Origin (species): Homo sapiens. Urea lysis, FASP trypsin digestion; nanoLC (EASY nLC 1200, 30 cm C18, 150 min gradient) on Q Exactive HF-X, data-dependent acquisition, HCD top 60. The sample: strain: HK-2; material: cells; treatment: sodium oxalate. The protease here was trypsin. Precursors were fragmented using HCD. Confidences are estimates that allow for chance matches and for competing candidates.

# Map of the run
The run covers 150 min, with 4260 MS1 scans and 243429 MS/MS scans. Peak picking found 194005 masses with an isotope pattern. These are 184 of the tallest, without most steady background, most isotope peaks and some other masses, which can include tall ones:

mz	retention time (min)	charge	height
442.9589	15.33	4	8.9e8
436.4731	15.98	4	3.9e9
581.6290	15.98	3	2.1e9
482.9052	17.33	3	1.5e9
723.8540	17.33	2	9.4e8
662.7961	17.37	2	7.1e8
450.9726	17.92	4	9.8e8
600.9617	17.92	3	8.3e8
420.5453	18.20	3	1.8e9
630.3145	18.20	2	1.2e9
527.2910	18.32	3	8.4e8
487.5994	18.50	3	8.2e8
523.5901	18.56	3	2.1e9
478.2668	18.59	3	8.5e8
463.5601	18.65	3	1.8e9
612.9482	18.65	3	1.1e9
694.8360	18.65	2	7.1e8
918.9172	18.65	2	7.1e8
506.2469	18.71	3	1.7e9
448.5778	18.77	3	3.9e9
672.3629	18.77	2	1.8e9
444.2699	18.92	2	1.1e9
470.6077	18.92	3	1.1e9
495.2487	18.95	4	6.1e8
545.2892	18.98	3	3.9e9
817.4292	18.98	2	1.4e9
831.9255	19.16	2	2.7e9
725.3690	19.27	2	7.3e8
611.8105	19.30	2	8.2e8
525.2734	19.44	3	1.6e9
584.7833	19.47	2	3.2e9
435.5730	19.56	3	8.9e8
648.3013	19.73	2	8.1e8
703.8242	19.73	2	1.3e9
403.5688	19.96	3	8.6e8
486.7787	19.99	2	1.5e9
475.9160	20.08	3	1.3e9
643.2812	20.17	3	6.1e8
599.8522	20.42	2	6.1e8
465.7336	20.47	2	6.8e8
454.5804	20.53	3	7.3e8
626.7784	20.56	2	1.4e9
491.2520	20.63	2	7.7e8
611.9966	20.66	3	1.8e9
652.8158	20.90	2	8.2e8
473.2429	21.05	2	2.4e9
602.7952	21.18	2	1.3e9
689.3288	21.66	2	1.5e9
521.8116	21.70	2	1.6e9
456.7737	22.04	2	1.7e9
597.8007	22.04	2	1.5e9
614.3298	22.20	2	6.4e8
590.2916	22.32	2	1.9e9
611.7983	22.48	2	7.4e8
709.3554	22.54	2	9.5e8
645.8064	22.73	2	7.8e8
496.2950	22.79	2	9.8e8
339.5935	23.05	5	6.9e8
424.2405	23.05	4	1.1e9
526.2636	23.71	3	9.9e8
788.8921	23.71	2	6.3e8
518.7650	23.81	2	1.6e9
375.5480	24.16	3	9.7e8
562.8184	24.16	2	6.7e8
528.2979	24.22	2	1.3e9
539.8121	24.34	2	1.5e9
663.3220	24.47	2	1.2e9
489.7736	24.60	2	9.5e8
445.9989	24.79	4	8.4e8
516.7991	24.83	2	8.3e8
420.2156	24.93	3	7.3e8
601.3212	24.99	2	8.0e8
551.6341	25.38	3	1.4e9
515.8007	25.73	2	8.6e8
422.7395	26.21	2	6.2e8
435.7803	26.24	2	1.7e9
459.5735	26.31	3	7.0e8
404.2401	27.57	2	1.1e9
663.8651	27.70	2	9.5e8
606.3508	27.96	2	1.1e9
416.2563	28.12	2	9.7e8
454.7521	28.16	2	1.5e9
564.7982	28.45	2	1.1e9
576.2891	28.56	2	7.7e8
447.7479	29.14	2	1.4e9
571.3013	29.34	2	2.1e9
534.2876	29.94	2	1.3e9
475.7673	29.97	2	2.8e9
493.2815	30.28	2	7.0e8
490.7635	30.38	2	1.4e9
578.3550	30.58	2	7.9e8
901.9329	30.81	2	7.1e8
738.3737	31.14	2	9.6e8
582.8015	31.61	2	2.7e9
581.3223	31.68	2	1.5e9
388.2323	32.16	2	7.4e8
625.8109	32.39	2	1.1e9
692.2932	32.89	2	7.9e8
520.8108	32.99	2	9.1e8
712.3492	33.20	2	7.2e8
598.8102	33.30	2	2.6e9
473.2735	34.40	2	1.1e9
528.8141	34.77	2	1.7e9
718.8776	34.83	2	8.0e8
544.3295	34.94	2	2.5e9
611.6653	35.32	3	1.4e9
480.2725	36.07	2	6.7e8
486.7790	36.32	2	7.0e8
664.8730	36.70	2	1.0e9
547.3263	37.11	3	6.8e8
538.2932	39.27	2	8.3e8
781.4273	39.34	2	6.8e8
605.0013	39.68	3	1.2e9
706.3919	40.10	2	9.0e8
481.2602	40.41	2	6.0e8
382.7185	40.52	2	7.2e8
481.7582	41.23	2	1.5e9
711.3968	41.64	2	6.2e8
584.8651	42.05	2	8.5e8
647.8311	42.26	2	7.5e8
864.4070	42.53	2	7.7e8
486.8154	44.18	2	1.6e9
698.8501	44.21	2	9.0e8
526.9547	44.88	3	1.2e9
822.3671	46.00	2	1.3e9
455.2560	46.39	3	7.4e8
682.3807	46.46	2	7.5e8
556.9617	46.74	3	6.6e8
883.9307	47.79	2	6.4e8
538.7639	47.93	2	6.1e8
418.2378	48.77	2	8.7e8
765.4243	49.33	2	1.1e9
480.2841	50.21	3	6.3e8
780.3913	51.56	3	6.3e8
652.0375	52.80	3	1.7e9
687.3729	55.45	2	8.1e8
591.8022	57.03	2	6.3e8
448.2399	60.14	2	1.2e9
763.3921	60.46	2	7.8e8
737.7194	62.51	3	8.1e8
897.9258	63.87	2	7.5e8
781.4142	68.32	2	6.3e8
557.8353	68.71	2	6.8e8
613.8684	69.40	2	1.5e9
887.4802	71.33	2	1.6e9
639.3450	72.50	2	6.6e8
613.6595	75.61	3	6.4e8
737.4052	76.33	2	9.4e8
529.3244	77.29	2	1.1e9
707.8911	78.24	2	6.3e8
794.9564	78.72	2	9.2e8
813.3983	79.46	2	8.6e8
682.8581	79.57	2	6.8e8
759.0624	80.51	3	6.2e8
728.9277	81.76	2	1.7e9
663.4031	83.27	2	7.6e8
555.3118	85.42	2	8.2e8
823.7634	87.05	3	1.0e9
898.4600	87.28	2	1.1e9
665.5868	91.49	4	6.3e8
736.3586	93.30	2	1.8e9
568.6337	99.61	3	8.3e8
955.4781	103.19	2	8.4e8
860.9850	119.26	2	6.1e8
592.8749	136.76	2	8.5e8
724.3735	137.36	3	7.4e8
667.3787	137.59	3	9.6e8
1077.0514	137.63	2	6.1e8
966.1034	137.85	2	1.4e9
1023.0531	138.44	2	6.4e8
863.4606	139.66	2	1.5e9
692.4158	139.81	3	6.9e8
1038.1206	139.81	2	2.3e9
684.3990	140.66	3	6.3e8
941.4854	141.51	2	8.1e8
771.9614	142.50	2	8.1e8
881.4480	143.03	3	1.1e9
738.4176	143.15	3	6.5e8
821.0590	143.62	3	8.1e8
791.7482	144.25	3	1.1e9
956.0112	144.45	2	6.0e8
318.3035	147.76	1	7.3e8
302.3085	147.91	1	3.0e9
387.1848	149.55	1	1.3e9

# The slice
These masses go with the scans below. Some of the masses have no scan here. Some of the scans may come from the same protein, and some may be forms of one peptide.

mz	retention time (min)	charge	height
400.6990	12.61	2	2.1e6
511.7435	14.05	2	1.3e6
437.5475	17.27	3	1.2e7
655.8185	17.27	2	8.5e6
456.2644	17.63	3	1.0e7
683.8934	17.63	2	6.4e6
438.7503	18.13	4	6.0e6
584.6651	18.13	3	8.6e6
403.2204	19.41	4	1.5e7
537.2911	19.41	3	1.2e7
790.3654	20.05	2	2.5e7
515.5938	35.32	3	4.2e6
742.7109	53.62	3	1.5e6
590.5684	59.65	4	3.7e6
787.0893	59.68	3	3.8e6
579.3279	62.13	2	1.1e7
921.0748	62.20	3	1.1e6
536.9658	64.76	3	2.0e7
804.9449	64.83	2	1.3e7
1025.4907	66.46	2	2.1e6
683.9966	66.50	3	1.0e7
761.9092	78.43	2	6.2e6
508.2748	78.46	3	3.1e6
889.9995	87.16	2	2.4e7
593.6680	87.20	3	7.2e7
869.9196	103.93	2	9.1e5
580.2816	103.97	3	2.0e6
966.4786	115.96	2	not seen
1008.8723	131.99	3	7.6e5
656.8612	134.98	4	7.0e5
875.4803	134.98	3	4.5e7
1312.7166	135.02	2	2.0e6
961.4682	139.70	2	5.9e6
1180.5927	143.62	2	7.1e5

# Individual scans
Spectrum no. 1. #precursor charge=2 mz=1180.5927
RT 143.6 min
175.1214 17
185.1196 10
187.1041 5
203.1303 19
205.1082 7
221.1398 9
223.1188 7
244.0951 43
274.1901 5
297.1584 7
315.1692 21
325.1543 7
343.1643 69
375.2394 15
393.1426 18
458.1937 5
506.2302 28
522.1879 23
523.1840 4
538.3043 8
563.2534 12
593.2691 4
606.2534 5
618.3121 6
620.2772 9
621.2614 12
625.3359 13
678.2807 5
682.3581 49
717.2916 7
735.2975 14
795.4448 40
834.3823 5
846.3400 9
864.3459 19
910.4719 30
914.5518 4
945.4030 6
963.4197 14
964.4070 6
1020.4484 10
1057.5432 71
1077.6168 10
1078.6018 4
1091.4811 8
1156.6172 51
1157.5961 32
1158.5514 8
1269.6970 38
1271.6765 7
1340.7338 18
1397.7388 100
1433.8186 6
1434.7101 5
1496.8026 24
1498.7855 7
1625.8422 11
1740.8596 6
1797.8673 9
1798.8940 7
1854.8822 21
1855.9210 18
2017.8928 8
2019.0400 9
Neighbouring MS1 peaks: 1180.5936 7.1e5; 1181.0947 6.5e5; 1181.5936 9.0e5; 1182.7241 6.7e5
Peak assignments: 175.1214 y1 | 274.1901 y2 | 375.2394 y3 | 538.3043 y4 | 625.3359 y5 | 682.3581 y6 | 795.4448 y7 | 910.4719 y8 | 1057.5432 y9 | 1156.6172 y10 | 1269.6970 y11 | 1340.7338 y12 | 244.0951 b3 | 343.1643 b4 | 506.2302 b5 | 563.2534 b6 | 620.2772 b7 | 735.2975 b8 | 864.3459 b9 | 963.4197 b10 | 1091.4811 b12 | 325.1543 b4-H2O | 717.2916 b8-H2O | 846.3400 b9-H2O | 945.4030 b10-H2O | 315.1692 a4 | 393.1426 internal YGGD
Peptide: (ac)-SGGVYGGDEVGALVFDIGSYTVR
Match probability: 0.99

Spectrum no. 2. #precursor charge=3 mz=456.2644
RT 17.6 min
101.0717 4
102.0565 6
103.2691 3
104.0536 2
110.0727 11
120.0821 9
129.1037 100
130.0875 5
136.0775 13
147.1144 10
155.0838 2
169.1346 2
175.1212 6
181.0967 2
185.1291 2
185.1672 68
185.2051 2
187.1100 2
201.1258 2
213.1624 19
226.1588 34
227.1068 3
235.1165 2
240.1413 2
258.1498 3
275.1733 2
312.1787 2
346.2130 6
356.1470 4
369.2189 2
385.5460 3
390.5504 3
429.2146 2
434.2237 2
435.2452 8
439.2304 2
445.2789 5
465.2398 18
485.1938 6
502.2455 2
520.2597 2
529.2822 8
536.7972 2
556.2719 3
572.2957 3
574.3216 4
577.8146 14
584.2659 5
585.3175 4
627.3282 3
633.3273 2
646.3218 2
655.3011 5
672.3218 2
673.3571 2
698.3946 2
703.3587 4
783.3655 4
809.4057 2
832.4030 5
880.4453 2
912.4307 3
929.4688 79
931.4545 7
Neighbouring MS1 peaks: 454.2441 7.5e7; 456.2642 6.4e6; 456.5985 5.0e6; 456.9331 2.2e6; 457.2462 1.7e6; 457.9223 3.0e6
Peak assignments: 147.1144 y1 | 275.1733 y2 | 346.2130 y3 | 445.2789 y4 | 574.3216 y5 | 703.3587 y6 | 832.4030 y7 | 929.4688 y8 | 465.2398 y8++ | 529.2822 y9++ | 577.8146 y10++ | 627.3282 y11++ | 213.1624 b2 | 129.1037 y1-H2O | 130.0875 y1-NH3 | 258.1498 y2-NH3 | 912.4307 y8-NH3 | 185.1672 a2 | 226.1588 internal PK | 356.1470 internal PEE | 485.1938 internal PEEE | 655.3011 internal PEEEVA | 101.0717 imm Q | 102.0565 imm E
Peptide: IVPKPEEEVAQK
Match probability: 0.99

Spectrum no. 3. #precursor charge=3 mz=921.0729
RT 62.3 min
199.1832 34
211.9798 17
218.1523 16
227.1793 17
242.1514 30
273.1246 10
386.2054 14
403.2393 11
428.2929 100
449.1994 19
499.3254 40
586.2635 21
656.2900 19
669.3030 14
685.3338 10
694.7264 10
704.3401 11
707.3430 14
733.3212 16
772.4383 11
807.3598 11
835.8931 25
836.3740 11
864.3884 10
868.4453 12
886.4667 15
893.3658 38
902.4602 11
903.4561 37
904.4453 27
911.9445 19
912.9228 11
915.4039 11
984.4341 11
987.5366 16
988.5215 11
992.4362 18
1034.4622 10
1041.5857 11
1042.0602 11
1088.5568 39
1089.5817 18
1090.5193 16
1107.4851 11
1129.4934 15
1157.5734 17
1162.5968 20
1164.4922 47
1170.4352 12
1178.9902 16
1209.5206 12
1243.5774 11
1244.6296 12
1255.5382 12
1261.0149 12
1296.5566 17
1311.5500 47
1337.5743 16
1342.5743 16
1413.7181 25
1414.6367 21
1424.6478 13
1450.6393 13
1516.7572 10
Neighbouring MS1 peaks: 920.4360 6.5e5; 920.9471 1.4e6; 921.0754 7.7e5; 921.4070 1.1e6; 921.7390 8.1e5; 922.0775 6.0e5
Peak assignments: 449.1994 y3 | 586.2635 y4 | 733.3212 y5 | 893.3658 y6 | 992.4362 y7 | 1164.4922 y9 | 1311.5500 y10 | 656.2900 y10++ | 1424.6478 y11 | 915.4039 y14++ | 1034.4622 y16++ | 1178.9902 y18++ | 242.1514 b3 | 1209.5206 b10 | 1337.5743 b11 | 669.3030 b11++ | 1450.6393 b12
Peptide: GLAYC(cam)ETHYNQLFGDVC(cam)FHC(cam)NR
Match probability: 0.99

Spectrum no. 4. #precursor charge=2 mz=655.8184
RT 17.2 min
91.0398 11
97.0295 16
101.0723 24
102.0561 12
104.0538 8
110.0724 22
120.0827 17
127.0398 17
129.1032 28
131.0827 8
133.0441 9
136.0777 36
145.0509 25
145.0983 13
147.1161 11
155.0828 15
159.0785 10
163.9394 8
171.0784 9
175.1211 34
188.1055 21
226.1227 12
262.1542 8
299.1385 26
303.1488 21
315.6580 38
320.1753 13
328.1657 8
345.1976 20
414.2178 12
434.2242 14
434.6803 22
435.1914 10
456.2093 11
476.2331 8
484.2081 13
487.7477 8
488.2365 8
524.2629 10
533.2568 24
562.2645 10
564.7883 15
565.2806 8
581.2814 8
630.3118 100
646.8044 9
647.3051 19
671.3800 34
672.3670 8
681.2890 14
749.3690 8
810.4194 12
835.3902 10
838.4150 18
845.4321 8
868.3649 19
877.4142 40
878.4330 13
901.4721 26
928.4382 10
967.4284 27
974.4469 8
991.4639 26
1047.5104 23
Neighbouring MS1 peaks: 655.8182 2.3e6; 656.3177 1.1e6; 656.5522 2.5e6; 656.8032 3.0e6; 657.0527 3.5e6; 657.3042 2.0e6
Peak assignments: 175.1211 y1 | 681.2890 y5 | 877.4142 y7 | 991.4639 y8 | 320.1753 b2 | 434.2242 b3 | 845.4321 b7 | 565.2806 y9-H2O++ | 303.1488 b2-NH3 | 414.2178 b7-H2O++ | 646.8044 p-H2O++ | 647.3051 p-NH3++ | 101.0723 imm Q | 104.0538 imm M | 133.0441 imm C(cam) | 136.0777 imm Y
Peptide: YRNPVSQC(cam)MR
Match probability: 0.99

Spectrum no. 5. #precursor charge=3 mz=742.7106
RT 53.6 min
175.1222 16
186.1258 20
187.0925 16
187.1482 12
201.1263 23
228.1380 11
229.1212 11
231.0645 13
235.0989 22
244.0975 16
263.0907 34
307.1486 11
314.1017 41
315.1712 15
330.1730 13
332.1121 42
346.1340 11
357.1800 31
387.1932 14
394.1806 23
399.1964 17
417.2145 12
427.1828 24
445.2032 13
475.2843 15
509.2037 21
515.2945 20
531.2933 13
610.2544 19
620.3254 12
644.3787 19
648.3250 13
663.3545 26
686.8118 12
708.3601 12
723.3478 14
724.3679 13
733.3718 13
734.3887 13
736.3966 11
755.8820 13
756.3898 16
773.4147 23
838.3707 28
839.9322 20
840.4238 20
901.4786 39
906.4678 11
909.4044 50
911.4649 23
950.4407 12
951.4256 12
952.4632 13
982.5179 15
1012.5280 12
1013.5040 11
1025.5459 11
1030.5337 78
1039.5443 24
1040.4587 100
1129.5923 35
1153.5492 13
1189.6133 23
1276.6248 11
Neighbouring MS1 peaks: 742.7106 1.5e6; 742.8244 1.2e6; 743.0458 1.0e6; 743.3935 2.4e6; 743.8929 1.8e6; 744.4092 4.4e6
Peak assignments: 663.3545 y5 | 734.3887 y6 | 906.4678 y8 | 1189.6133 y10 | 1276.6248 y11 | 755.8820 y13++ | 839.9322 y15++ | 982.5179 y18++ | 263.0907 b2 | 235.0989 a2 | 756.3898 y13++ 13C
Peptide: MMIATPAPHSPWTAAPQYQK
Match probability: 0.90

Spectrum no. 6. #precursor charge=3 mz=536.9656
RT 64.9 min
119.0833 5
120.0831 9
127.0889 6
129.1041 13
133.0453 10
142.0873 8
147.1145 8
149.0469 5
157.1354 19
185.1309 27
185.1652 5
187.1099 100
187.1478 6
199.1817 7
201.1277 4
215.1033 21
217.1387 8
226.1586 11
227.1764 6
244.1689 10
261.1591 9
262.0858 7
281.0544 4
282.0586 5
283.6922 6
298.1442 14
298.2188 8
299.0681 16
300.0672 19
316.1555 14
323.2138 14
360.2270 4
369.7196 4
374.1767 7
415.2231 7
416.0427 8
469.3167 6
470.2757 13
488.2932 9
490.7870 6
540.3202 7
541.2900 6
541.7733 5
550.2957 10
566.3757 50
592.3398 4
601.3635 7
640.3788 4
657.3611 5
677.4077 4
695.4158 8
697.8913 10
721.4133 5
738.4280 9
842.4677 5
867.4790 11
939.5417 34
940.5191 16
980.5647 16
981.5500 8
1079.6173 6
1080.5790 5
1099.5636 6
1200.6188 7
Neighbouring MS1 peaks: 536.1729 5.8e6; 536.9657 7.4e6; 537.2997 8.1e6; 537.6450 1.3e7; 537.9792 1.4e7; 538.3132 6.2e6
Peak assignments: 147.1145 y1 | 261.1591 y2 | 360.2270 y3 | 488.2932 y4 | 601.3635 y5 | 738.4280 y6 | 369.7196 y6++ | 867.4790 y7 | 980.5647 y8 | 490.7870 y8++ | 1079.6173 y9 | 540.3202 y9++ | 640.3788 y11++ | 697.8913 y12++ | 215.1033 b2 | 129.1041 y1-H2O | 470.2757 y4-H2O | 721.4133 y6-NH3 | 187.1099 a2 | 298.1442 internal DSL-H2O | 316.1555 internal DSL | 415.2231 internal VDSL
Peptide: DVDSLVIEHIQVNK
Match probability: 0.99

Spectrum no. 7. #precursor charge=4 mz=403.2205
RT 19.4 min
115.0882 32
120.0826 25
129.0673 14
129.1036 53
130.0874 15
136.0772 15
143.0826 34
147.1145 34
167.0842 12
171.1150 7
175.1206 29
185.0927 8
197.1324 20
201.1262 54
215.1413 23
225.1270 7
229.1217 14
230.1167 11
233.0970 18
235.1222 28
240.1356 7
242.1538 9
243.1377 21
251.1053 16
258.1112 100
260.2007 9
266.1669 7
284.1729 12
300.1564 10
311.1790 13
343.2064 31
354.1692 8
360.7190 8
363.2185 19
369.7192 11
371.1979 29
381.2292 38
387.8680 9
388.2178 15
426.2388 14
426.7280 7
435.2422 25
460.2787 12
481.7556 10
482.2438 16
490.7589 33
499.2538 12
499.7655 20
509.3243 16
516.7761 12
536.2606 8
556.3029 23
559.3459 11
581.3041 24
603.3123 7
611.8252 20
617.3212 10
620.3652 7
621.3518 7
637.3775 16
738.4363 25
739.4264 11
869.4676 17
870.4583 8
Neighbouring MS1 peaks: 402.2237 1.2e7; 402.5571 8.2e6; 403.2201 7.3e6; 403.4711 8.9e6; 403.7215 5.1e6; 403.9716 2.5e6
Peak assignments: 147.1145 y1 | 284.1729 y2 | 381.2292 y3 | 509.3243 y4 | 637.3775 y5 | 738.4363 y6 | 369.7192 y6++ | 869.4676 y7 | 435.2422 y7++ | 499.7655 y8++ | 556.3029 y9++ | 143.0826 b2 | 258.1112 b3 | 371.1979 b4 | 499.2538 b5 | 129.1036 y1-H2O | 130.0874 y1-NH3 | 363.2185 y3-H2O | 620.3652 y5-NH3 | 360.7190 y6-H2O++ | 426.2388 y7-H2O++ | 426.7280 y7-NH3++ | 490.7589 y8-H2O++ | 611.8252 y10-NH3++ | 115.0882 a2 | 230.1167 a3 | 201.1262 internal DL-CO | 215.1413 internal LE-CO | 225.1270 internal LE-H2O | 229.1217 internal DL | 233.0970 internal MT | 235.1222 internal PH | 242.1538 internal LQ | 243.1377 internal LE | 300.1564 internal ADL
Peptide: AADLQLEMTQKPHK
Match probability: 0.99

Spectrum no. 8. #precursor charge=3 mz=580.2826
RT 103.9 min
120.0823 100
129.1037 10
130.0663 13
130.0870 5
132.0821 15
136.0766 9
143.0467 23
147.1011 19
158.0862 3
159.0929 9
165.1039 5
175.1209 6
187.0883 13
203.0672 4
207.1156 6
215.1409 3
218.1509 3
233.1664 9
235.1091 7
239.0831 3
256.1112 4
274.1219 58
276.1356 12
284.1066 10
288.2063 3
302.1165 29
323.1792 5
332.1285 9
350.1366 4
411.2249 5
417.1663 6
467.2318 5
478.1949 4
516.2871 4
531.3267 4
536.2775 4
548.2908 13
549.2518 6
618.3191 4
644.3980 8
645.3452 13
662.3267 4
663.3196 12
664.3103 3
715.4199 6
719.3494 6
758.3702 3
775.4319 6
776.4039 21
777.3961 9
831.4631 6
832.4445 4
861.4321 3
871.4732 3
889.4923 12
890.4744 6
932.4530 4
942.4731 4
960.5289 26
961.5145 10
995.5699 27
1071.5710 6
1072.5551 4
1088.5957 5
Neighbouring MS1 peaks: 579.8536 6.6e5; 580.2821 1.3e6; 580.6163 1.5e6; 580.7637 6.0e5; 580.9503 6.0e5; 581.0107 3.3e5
Peak assignments: 411.2249 y3 | 548.2908 y4 | 663.3196 y5 | 776.4039 y6 | 889.4923 y7 | 960.5289 y8 | 1088.5957 y9 | 618.3191 y10++ | 719.3494 y12++ | 302.1165 b2 | 129.1037 y1-H2O | 130.0870 y1-NH3 | 871.4732 y7-H2O | 1071.5710 y9-NH3 | 536.2775 y9-NH3++ | 284.1066 b2-H2O | 274.1219 a2 | 203.0672 internal DS | 207.1156 internal SF-CO | 235.1091 internal SF | 276.1356 internal FQ | 332.1285 internal DSF-H2O | 350.1366 internal DSF | 467.2318 internal LDHT | 120.0823 imm F | 136.0766 imm Y | 159.0929 imm W
Peptide: DWDSFQAILDHTYK
Match probability: 0.99

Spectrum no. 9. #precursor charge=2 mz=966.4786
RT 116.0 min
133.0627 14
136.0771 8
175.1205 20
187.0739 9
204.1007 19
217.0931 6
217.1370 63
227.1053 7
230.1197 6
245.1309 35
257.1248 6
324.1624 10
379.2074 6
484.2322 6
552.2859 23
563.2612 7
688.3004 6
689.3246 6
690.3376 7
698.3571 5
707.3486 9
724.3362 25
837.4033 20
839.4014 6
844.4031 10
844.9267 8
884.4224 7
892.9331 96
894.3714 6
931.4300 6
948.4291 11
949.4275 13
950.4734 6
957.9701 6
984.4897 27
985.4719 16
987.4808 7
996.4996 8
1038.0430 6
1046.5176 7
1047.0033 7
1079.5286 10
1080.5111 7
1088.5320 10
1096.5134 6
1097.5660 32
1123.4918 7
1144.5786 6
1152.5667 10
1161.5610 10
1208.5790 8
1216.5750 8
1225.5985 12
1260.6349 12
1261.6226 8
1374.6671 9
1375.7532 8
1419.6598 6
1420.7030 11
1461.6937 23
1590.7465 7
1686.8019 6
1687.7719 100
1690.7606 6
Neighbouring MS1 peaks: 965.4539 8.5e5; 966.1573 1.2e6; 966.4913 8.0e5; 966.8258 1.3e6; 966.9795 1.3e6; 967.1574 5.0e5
Peak assignments: 175.1205 y1 | 552.2859 y4 | 724.3362 y6 | 837.4033 y7 | 984.4897 y8 | 1097.5660 y9 | 1260.6349 y10 | 1374.6671 y11 | 1461.6937 y12 | 1590.7465 y13 | 1687.7719 y14 | 844.4031 y14++ | 892.9331 y15++ | 245.1309 b2 | 948.4291 b8 | 1208.5790 b10 | 484.2322 y8-NH3++ | 884.4224 y15-NH3++ | 931.4300 b8-NH3 | 217.1370 a2 | 227.1053 internal PE | 688.3004 internal PPESNY | 136.0771 imm Y | 949.4275 b8 13C
Peptide: FPPESNYLFLGDYVDR
Match probability: 0.99

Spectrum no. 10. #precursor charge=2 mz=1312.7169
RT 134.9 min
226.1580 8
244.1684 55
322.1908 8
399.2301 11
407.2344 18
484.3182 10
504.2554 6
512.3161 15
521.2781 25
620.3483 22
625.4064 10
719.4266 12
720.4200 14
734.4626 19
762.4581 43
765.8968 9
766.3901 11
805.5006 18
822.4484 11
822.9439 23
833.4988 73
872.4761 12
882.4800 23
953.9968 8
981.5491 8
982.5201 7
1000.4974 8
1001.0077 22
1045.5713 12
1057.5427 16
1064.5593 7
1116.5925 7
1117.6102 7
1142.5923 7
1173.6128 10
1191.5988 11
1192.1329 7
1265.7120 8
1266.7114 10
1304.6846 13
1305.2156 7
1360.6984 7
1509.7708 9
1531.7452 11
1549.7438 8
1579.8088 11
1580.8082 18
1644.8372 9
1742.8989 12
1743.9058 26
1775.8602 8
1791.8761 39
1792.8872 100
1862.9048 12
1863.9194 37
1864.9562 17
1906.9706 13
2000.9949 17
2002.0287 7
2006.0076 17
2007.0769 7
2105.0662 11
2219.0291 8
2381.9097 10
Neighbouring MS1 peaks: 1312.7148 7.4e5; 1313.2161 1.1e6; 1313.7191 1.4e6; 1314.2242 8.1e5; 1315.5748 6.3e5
Peak assignments: 244.1684 y2 | 407.2344 y3 | 521.2781 y4 | 620.3483 y5 | 719.4266 y6 | 882.4800 y7 | 981.5491 y8 | 1265.7120 y11 | 1579.8088 y14 | 1791.8761 y16 | 1000.4974 y18++ | 399.2301 b4 | 512.3161 b5 | 625.4064 b6 | 762.4581 b7 | 833.4988 b8 | 1045.5713 b10 | 1116.5925 b11 | 1173.6128 b12 | 765.8968 b15++ | 822.4484 b16++ | 1742.8989 b17 | 226.1580 y2-H2O | 504.2554 y4-NH3 | 484.3182 a5 | 734.4626 a7 | 805.5006 a8 | 322.1908 internal LHA | 1266.7114 y11 13C | 1580.8082 y14 13C
Peptide: LVEGILHAPDAGWGNLVYVVNYPK
Match probability: 0.99

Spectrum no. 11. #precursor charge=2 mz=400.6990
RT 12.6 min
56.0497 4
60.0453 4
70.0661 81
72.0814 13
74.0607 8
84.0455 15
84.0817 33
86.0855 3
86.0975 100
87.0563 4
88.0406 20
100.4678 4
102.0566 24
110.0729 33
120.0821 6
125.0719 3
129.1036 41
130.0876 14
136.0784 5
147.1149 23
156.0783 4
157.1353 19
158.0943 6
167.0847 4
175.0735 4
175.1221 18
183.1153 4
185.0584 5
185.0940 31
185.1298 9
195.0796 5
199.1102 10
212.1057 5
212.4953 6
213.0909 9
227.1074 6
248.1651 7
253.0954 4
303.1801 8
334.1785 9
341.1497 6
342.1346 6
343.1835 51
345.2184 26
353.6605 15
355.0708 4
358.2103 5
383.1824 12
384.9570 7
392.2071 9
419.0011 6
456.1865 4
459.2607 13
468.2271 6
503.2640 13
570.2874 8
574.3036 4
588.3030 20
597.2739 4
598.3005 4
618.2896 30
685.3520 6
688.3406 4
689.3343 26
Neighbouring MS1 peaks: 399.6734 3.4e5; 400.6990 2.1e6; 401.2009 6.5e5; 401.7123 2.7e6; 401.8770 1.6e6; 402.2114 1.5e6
Peak assignments: 147.1149 y1 | 248.1651 y2 | 345.2184 y3 | 459.2607 y4 | 588.3030 y5 | 685.3520 y6 | 343.1835 y6++ | 213.0909 b2 | 342.1346 b3 | 456.1865 b4 | 129.1036 y1-H2O | 130.0876 y1-NH3 | 570.2874 y5-H2O | 334.1785 y6-H2O++ | 195.0796 b2-H2O | 88.0406 a1 | 185.0940 a2 | 341.1497 internal PEN | 70.0661 imm P | 74.0607 imm T | 84.0455 imm E-H2O | 84.0817 imm K-NH3 | 87.0563 imm N | 102.0566 imm E
Peptide: DPENPTK
Match probability: 0.99

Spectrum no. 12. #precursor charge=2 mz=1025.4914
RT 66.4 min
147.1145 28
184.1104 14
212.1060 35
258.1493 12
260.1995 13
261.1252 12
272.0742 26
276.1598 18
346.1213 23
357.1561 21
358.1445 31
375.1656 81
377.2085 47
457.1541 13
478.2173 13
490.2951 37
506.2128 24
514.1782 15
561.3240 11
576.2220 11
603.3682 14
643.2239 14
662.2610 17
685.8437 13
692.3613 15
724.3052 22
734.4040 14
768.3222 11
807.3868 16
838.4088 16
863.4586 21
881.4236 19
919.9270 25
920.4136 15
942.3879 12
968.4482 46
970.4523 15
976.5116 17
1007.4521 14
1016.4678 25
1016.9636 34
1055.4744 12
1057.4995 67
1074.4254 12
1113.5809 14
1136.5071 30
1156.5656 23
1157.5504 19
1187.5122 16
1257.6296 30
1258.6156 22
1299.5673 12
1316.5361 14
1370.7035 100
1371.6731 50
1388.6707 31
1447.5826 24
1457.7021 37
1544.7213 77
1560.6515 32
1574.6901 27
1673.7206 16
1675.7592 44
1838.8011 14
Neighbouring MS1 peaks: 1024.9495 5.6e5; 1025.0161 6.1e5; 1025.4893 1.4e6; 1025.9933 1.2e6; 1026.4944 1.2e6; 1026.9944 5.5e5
Peak assignments: 147.1145 y1 | 276.1598 y2 | 377.2085 y3 | 490.2951 y4 | 603.3682 y5 | 734.4040 y6 | 863.4586 y7 | 1113.5809 y9 | 1370.7035 y11 | 685.8437 y11++ | 1457.7021 y12 | 1544.7213 y13 | 1675.7592 y14 | 838.4088 y14++ | 919.9270 y15++ | 968.4482 y16++ | 212.1060 b2 | 375.1656 b3 | 506.2128 b4 | 1074.4254 b9 | 1187.5122 b10 | 1316.5361 b11 | 1447.5826 b12 | 724.3052 b12++ | 1560.6515 b13 | 1673.7206 b14 | 258.1493 y2-H2O | 357.1561 b3-H2O | 358.1445 b3-NH3 | 576.2220 b5-NH3 | 662.2610 b6-H2O | 184.1104 a2 | 1016.4678 p-H2O++ | 1016.9636 p-NH3++ | 261.1252 internal PY | 768.3222 internal PC(cam)HIEM
Peptide: NPYMSSPC(cam)HIEMILTEK
Match probability: 0.99

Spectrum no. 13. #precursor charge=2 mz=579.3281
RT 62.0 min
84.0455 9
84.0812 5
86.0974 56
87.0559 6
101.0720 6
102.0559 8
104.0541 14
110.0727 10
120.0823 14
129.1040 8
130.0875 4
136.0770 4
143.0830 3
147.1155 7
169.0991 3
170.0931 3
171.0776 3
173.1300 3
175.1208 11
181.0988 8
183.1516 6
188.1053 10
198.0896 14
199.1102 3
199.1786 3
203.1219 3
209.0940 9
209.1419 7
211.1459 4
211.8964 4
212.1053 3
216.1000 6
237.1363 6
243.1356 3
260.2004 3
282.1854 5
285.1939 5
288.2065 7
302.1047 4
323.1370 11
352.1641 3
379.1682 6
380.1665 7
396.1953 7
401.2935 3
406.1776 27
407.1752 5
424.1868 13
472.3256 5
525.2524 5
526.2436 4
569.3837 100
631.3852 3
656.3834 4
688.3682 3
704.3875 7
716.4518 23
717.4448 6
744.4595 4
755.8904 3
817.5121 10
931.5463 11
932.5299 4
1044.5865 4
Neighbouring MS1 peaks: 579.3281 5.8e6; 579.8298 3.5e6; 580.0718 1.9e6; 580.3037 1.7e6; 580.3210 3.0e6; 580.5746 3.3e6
Peak assignments: 175.1208 y1 | 288.2065 y2 | 401.2935 y3 | 472.3256 y4 | 569.3837 y5 | 285.1939 y5++ | 716.4518 y6 | 931.5463 y8 | 209.0940 b2-H2O | 323.1370 b3-H2O | 424.1868 b4-H2O | 102.0559 a1 | 199.1102 a2 | 169.0991 internal PA | 188.1053 internal NT-CO | 198.0896 internal NT-H2O | 212.1053 internal PN | 216.1000 internal NT | 282.1854 internal PAI | 84.0455 imm E-H2O | 86.0974 imm L/I | 87.0559 imm N | 120.0823 imm F
Peptide: EPNTFPAILR
Match probability: 0.99

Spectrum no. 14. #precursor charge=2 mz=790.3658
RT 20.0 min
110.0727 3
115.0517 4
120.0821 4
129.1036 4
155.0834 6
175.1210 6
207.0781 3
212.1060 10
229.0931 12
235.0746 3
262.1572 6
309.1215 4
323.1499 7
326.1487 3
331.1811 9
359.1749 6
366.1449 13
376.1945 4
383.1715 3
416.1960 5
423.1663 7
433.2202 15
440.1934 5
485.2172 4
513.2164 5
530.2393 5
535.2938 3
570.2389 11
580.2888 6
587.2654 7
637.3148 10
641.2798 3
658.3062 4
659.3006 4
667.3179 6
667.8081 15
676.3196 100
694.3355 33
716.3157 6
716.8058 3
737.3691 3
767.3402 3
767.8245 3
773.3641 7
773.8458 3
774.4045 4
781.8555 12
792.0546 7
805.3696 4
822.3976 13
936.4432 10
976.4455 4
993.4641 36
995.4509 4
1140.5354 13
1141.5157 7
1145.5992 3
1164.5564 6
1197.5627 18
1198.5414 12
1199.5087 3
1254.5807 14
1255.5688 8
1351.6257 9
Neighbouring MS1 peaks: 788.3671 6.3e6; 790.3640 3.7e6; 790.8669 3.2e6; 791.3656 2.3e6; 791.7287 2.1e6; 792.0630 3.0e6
Peak assignments: 175.1210 y1 | 262.1572 y2 | 376.1945 y3 | 433.2202 y4 | 580.2888 y5 | 637.3148 y6 | 694.3355 y7 | 822.3976 y8 | 936.4432 y9 | 993.4641 y10 | 1140.5354 y11 | 1197.5627 y12 | 1254.5807 y13 | 1351.6257 y14 | 676.3196 y14++ | 115.0517 b2 | 229.0931 b3 | 326.1487 b4 | 383.1715 b5 | 440.1934 b6 | 587.2654 b7 | 359.1749 y3-NH3 | 416.1960 y4-NH3 | 805.3696 y8-NH3 | 976.4455 y10-NH3 | 667.3179 y14-H2O++ | 667.8081 y14-NH3++ | 309.1215 b4-NH3 | 366.1449 b5-NH3 | 423.1663 b6-NH3 | 570.2389 b7-NH3 | 781.8555 p-NH3++ | 155.0834 internal PG | 212.1060 internal NP | 530.2393 internal PGGFGN | 120.0821 imm F
Peptide: GGNPGGFGNQGGFGNSR
Match probability: 0.99

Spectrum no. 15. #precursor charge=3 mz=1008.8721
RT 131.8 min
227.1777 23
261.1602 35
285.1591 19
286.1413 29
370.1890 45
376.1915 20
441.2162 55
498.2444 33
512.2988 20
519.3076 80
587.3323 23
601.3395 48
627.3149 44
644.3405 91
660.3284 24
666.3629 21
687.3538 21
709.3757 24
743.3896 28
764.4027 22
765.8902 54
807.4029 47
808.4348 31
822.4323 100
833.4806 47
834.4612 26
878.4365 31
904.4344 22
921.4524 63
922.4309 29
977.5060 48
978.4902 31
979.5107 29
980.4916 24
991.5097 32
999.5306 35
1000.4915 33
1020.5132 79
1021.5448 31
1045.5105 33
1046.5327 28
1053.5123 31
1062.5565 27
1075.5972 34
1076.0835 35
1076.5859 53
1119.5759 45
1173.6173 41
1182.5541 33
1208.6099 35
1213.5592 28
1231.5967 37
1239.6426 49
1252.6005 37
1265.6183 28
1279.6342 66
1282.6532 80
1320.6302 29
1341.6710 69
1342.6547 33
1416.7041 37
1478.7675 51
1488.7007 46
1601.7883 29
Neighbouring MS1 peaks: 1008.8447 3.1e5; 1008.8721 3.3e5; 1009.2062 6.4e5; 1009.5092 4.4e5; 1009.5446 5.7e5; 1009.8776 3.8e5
Relative to scan 10, the neutral mass is about 400.18 Da heavier. Shared peaks include scan 10's b8, b12, b15++ and b16++. Moved by the same mass: scan 10's y2 to 644.3405 (y5 here), y3 to 807.4029 (y6 here), y4 to 921.4524 (y7 here), y5 to 1020.5132 (y8 here), y7 to 1282.6532 (y10 here).
Peak assignments: 261.1602 y2 | 644.3405 y5 | 807.4029 y6 | 921.4524 y7 | 1020.5132 y8 | 1119.5759 y9 | 1282.6532 y10 | 512.2988 b5 | 833.4806 b8 | 1173.6173 b12 | 1416.7041 b14 | 765.8902 b15++ | 822.4323 b16++ | 1239.6426 b23++ | 627.3149 y5-NH3 | 1265.6183 y10-NH3 | 1341.6710 b13-H2O | 286.1413 internal VEG
Peptide: LVEGILHAPDAGWGNLVYVVNYPK(carb)DNK
Match probability: 0.85
Not ruled out: LVEGILHAPDAGWGNLVYVVNYPKDNK(carb) (0.05)

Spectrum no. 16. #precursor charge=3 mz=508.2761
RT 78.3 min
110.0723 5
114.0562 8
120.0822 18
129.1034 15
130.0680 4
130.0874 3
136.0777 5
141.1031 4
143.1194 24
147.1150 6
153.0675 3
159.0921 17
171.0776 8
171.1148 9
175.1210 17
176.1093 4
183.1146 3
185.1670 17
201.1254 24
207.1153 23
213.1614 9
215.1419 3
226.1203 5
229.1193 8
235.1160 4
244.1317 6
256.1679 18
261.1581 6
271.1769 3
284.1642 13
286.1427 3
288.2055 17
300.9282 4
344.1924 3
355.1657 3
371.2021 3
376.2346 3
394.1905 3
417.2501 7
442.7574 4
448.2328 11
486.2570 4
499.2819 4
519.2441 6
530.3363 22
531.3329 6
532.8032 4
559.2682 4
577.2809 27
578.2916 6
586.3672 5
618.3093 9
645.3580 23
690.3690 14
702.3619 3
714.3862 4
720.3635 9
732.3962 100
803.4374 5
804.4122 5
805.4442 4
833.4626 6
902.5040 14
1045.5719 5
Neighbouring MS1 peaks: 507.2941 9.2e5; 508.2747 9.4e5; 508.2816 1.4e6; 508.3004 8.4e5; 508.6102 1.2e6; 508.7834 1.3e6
Peak assignments: 175.1210 y1 | 288.2055 y2 | 448.2328 y3 | 577.2809 y4 | 690.3690 y5 | 803.4374 y6 | 1045.5719 y8 | 720.3635 b6 | 833.4626 b7 | 618.3093 b10++ | 271.1769 y2-NH3 | 559.2682 y4-H2O | 702.3619 b6-H2O | 207.1153 a2 | 486.2570 internal DKLE | 120.0822 imm F
Peptide: SFDKLELLEC(cam)IR
Match probability: 0.99

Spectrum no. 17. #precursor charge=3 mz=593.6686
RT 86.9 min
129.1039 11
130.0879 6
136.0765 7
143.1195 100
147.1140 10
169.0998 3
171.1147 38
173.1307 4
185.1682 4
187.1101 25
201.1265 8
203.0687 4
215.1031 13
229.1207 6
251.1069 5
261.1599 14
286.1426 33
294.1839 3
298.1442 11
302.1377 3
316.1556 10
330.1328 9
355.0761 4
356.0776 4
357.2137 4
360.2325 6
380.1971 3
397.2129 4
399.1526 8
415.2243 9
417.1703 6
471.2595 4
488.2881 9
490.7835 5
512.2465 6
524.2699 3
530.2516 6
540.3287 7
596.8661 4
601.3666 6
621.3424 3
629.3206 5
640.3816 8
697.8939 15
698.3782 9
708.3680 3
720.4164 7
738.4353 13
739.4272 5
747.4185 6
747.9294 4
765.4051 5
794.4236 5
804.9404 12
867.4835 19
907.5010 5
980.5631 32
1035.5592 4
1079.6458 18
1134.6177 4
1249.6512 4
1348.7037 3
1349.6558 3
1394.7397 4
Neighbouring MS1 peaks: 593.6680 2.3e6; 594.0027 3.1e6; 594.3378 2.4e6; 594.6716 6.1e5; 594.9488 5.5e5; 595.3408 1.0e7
Relative to scan 6, this peptide measures about 170.11 Da heavier. Recurring here: that scan's y5, y6, y7, y8, y8++, y9++, y11++ and y12++.
Peak assignments: 147.1140 y1 | 261.1599 y2 | 360.2325 y3 | 488.2881 y4 | 601.3666 y5 | 738.4353 y6 | 867.4835 y7 | 980.5631 y8 | 490.7835 y8++ | 1079.6458 y9 | 540.3287 y9++ | 596.8661 y10++ | 640.3816 y11++ | 697.8939 y12++ | 747.4185 y13++ | 804.9404 y14++ | 171.1147 b2 | 286.1426 b3 | 129.1039 y1-H2O | 130.0879 y1-NH3 | 471.2595 y4-NH3 | 143.1195 a2 | 173.1307 internal SL-CO | 187.1101 internal DV-CO | 201.1265 internal SL | 203.0687 internal DS | 215.1031 internal DV | 229.1207 internal LD | 298.1442 internal DSL-H2O | 302.1377 internal VDS | 316.1556 internal DSL | 330.1328 internal DVD | 380.1971 internal IEH | 415.2243 internal VDSL
Peptide: GLDVDSLVIEHIQVNK
Match probability: 0.99

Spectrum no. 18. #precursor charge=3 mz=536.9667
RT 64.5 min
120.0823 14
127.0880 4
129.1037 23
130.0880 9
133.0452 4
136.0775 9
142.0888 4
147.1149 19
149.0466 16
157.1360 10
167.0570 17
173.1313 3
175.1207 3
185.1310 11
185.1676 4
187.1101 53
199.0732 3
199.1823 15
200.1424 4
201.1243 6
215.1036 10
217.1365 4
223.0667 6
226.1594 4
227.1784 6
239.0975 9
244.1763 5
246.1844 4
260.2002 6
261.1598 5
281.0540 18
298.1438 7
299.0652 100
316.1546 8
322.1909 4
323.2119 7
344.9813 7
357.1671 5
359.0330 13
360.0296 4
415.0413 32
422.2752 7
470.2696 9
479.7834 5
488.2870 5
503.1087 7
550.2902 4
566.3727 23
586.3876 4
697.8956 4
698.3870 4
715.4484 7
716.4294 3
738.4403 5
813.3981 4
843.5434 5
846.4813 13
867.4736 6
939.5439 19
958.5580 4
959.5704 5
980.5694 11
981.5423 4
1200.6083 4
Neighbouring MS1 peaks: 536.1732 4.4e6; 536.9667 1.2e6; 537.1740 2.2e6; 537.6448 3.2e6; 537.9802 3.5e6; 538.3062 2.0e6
Same precursor as scan 6 and at about the same time. Shared peaks include that scan's b2, y1, y2, y4, y6, y7, y8 and y12++.
Peak assignments: 147.1149 y1 | 261.1598 y2 | 488.2870 y4 | 738.4403 y6 | 867.4736 y7 | 980.5694 y8 | 697.8956 y12++ | 215.1036 b2 | 129.1037 y1-H2O | 130.0880 y1-NH3 | 187.1101 a2
Peptide: DVDSLVIEHIQVNK
Match probability: 0.95

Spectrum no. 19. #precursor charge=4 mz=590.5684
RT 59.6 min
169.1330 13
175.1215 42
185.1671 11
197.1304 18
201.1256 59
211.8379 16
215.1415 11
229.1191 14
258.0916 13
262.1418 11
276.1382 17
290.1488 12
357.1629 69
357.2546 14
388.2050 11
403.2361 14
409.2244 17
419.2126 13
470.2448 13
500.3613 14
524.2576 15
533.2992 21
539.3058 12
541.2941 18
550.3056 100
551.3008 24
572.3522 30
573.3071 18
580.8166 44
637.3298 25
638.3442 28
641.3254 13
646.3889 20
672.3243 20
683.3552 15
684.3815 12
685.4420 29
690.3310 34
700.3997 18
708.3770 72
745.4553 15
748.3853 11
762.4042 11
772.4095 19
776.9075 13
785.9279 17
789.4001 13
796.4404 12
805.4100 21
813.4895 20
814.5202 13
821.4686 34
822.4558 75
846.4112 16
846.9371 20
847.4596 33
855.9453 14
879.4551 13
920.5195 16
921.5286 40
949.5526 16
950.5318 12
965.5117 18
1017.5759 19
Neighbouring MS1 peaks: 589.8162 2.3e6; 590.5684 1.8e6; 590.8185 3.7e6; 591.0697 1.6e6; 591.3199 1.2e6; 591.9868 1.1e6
Peak assignments: 175.1215 y1 | 290.1488 y2 | 403.2361 y3 | 550.3056 y4 | 965.5117 y8 | 785.9279 y14++ | 419.2126 b3 | 690.3310 b6 | 789.4001 b7 | 846.4112 b8 | 641.3254 b12++ | 748.3853 b14++ | 805.4100 b15++ | 855.9453 b16++ | 776.9075 y14-H2O++ | 672.3243 b6-H2O | 846.9371 b16-H2O++
Peptide: FRDPSSVGVAQHLTNTVFIDR
Match probability: 0.99

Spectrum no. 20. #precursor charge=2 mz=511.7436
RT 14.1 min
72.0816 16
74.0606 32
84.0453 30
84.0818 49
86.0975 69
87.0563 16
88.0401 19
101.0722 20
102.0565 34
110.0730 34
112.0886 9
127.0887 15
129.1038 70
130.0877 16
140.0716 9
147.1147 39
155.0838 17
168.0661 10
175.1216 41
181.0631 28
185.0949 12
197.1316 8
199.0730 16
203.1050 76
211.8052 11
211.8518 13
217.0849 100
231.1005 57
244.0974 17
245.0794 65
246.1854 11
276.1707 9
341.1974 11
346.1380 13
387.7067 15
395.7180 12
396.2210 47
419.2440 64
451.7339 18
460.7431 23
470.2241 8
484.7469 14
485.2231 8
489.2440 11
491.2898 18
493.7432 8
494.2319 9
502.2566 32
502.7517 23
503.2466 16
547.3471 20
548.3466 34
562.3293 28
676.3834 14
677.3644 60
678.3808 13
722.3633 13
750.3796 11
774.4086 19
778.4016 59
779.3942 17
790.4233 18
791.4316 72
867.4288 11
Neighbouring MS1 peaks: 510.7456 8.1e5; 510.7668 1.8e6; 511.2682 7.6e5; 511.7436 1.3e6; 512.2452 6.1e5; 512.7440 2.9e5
Peak assignments: 147.1147 y1 | 246.1854 y2 | 491.2898 y5 | 562.3293 y6 | 677.3644 y7 | 778.4016 y8 | 245.0794 b2 | 129.1038 y1-H2O | 130.0877 y1-NH3 | 88.0401 a1 | 217.0849 a2 | 72.0816 imm V | 74.0606 imm T | 84.0453 imm E-H2O | 84.0818 imm K-NH3 | 102.0565 imm E
Peptide: DETDASSAVK
Match probability: 0.99

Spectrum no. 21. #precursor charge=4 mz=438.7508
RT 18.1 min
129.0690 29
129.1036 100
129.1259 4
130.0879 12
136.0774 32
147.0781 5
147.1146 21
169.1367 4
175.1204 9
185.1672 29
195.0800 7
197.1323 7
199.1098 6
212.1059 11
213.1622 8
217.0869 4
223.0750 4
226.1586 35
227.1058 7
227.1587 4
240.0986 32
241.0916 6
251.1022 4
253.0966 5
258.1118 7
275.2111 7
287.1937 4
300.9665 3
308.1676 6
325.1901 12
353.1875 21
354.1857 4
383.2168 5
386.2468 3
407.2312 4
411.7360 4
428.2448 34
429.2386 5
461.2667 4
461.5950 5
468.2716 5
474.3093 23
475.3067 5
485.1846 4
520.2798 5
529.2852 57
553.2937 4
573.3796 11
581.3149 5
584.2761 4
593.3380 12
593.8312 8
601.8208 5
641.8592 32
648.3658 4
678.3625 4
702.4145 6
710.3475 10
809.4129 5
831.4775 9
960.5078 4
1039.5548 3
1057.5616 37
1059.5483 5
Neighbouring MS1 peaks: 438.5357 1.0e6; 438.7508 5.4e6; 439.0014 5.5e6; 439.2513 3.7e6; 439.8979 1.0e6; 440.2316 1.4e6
Peak assignments: 147.1146 y1 | 275.2111 y2 | 474.3093 y4 | 573.3796 y5 | 287.1937 y5++ | 702.4145 y6 | 831.4775 y7 | 960.5078 y8 | 1057.5616 y9 | 529.2852 y9++ | 353.1875 y9+++ | 593.3380 y10++ | 641.8592 y11++ | 428.2448 y11+++ | 461.2667 y12+++ | 258.1118 b2 | 129.1036 y1-H2O | 130.0879 y1-NH3 | 386.2468 y3-NH3 | 407.2312 y7-H2O++ | 1039.5548 y9-H2O | 520.2798 y9-H2O++ | 240.0986 b2-H2O | 169.1367 internal VP-CO | 185.1672 internal IV-CO | 197.1323 internal VP | 199.1098 internal PE-CO | 213.1622 internal IV | 226.1586 internal PK | 227.1058 internal PE | 710.3475 internal PKPEEE
Peptide: EQIVPKPEEEVAQKK
Match probability: 0.99

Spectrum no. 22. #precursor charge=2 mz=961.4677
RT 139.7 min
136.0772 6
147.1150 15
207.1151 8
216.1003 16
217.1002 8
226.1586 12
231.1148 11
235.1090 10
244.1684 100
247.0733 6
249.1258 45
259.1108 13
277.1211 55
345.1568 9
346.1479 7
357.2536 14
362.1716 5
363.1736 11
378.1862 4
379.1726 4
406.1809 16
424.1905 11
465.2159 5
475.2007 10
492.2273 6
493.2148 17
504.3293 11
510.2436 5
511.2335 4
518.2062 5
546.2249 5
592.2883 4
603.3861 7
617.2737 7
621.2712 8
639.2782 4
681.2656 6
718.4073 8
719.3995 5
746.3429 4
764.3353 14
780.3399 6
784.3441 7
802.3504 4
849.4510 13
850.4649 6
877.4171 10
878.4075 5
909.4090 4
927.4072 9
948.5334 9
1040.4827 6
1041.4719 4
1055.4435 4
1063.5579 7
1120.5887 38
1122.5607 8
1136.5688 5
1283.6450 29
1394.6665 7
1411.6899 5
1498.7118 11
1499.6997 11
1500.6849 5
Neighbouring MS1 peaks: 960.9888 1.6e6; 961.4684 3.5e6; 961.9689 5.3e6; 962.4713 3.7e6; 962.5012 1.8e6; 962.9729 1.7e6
Peak assignments: 147.1150 y1 | 244.1684 y2 | 357.2536 y3 | 504.3293 y4 | 603.3861 y5 | 718.4073 y6 | 849.4510 y7 | 948.5334 y8 | 1063.5579 y9 | 1120.5887 y10 | 1283.6450 y11 | 1411.6899 y12 | 1498.7118 y13 | 277.1211 b2 | 424.1905 b3 | 639.2782 b5 | 802.3504 b6 | 226.1586 y2-H2O | 1394.6665 y12-NH3 | 259.1108 b2-H2O | 406.1809 b3-H2O | 493.2148 b4-H2O | 621.2712 b5-H2O | 784.3441 b6-H2O | 1055.4435 b9-H2O | 249.1258 a2 | 207.1151 internal FS-CO | 216.1003 internal SQ | 217.1002 internal FS-H2O | 235.1090 internal FS | 346.1479 internal DVM | 362.1716 internal DVF | 136.0772 imm Y
Peptide: EFFSQYGDVMDVFIPK
Match probability: 0.99

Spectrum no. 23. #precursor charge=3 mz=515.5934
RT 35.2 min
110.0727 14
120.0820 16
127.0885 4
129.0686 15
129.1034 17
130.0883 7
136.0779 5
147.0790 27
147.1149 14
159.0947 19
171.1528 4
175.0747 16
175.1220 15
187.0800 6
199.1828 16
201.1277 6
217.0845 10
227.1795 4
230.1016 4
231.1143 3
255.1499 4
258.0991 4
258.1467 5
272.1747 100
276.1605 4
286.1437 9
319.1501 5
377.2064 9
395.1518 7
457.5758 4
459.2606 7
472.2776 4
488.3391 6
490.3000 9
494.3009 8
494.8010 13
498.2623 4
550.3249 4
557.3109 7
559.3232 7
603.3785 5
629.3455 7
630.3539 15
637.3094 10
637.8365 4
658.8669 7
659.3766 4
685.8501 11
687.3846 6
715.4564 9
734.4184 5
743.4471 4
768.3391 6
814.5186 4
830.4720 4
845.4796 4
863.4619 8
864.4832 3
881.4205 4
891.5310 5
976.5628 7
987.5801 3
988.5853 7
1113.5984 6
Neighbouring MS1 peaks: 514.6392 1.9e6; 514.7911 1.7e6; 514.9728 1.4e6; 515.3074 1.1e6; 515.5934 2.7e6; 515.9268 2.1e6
Compared with scan 12, the neutral mass is about 505.21 Da lighter. Shared peaks include scan 12's y2, y3, y4, y5, y6, y7, y9 and y11++.
Peak assignments: 147.1149 y1 | 276.1605 y2 | 377.2064 y3 | 490.3000 y4 | 603.3785 y5 | 734.4184 y6 | 863.4619 y7 | 976.5628 y8 | 1113.5984 y9 | 557.3109 y9++ | 637.3094 y10++ | 685.8501 y11++ | 175.0747 b2 | 129.1034 y1-H2O | 130.0883 y1-NH3 | 258.1467 y2-H2O | 472.2776 y4-H2O | 147.0790 a2 | 395.1518 internal PC(cam)H | 110.0727 imm H
Peptide: SSPC(cam)HIEMILTEK
Match probability: 0.99

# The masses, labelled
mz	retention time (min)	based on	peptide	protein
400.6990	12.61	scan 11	DPENPTK	RPL17
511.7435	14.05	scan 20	DETDASSAVK	TARDBP
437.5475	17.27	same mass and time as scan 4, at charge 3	YRNPVSQC(cam)MR	TARDBP
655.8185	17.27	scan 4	YRNPVSQC(cam)MR	TARDBP
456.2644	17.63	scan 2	IVPKPEEEVAQK	RPL17
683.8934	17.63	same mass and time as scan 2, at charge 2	IVPKPEEEVAQK	RPL17
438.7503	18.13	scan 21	EQIVPKPEEEVAQKK	RPL17
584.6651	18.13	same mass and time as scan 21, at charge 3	EQIVPKPEEEVAQKK	RPL17
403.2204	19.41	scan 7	AADLQLEMTQKPHK	BCAT2
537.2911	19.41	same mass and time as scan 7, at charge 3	AADLQLEMTQKPHK	BCAT2
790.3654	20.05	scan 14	GGNPGGFGNQGGFGNSR	TARDBP
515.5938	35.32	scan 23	SSPC(cam)HIEMILTEK	RPL17
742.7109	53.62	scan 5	MMIATPAPHSPWTAAPQYQK	GNS
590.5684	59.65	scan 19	FRDPSSVGVAQHLTNTVFIDR	SREK1
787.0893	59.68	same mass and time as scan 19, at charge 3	FRDPSSVGVAQHLTNTVFIDR	SREK1
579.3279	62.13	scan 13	EPNTFPAILR	GNS
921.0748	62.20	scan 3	GLAYC(cam)ETHYNQLFGDVC(cam)FHC(cam)NR	LIMS1
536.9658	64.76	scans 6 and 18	DVDSLVIEHIQVNK	RPL17
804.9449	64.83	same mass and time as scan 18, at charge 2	DVDSLVIEHIQVNK	RPL17
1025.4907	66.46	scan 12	NPYMSSPC(cam)HIEMILTEK	RPL17
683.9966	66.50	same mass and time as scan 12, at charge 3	NPYMSSPC(cam)HIEMILTEK	RPL17
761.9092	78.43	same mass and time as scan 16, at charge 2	SFDKLELLEC(cam)IR	BCAT2
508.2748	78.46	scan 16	SFDKLELLEC(cam)IR	BCAT2
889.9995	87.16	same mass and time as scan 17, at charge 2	GLDVDSLVIEHIQVNK	RPL17
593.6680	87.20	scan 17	GLDVDSLVIEHIQVNK	RPL17
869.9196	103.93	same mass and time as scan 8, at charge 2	DWDSFQAILDHTYK	ACTL6A
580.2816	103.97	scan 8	DWDSFQAILDHTYK	ACTL6A
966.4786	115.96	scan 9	FPPESNYLFLGDYVDR	PPP1CA (or a close relative)
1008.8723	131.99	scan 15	LVEGILHAPDAGWGNLVYVVNYPK(carb)DNK (site uncertain)	TARDBP
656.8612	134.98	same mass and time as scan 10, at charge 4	LVEGILHAPDAGWGNLVYVVNYPK	TARDBP
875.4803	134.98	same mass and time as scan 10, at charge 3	LVEGILHAPDAGWGNLVYVVNYPK	TARDBP
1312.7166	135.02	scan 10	LVEGILHAPDAGWGNLVYVVNYPK	TARDBP
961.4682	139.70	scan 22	EFFSQYGDVMDVFIPK	TARDBP
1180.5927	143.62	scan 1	(ac)-SGGVYGGDEVGALVFDIGSYTVR	ACTL6A

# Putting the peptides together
- Scans 1 and 8: 2 peptides of Actin-like protein 6A (ACTL6A, O96019). These scans cover residues 2-24 and 95-108 of its 429 residues.
- Scans 2, 6, 11, 12, 17, 18, 21 and 23: 7 peptides of Large ribosomal subunit protein uL22 (RPL17, P18621). These scans cover residues 7-13, 106-121 and 137-168 of its 184 residues.
- Scans 4, 10, 14, 15, 20 and 22: 6 peptides of TAR DNA-binding protein 43 (TARDBP, Q13148). These scans cover residues 43-52, 56-82, 86-95, 209-224 and 277-293 of its 414 residues.
- Scans 5 and 13: 2 peptides of N-acetylglucosamine-6-sulfatase (GNS, P15586). These scans cover residues 128-137 and 227-246 of its 552 residues.
- Scans 7 and 16: 2 peptides of Branched-chain-amino-acid aminotransferase, mitochondrial (BCAT2, O15382). These scans cover residues 34-47 and 138-149 of its 392 residues.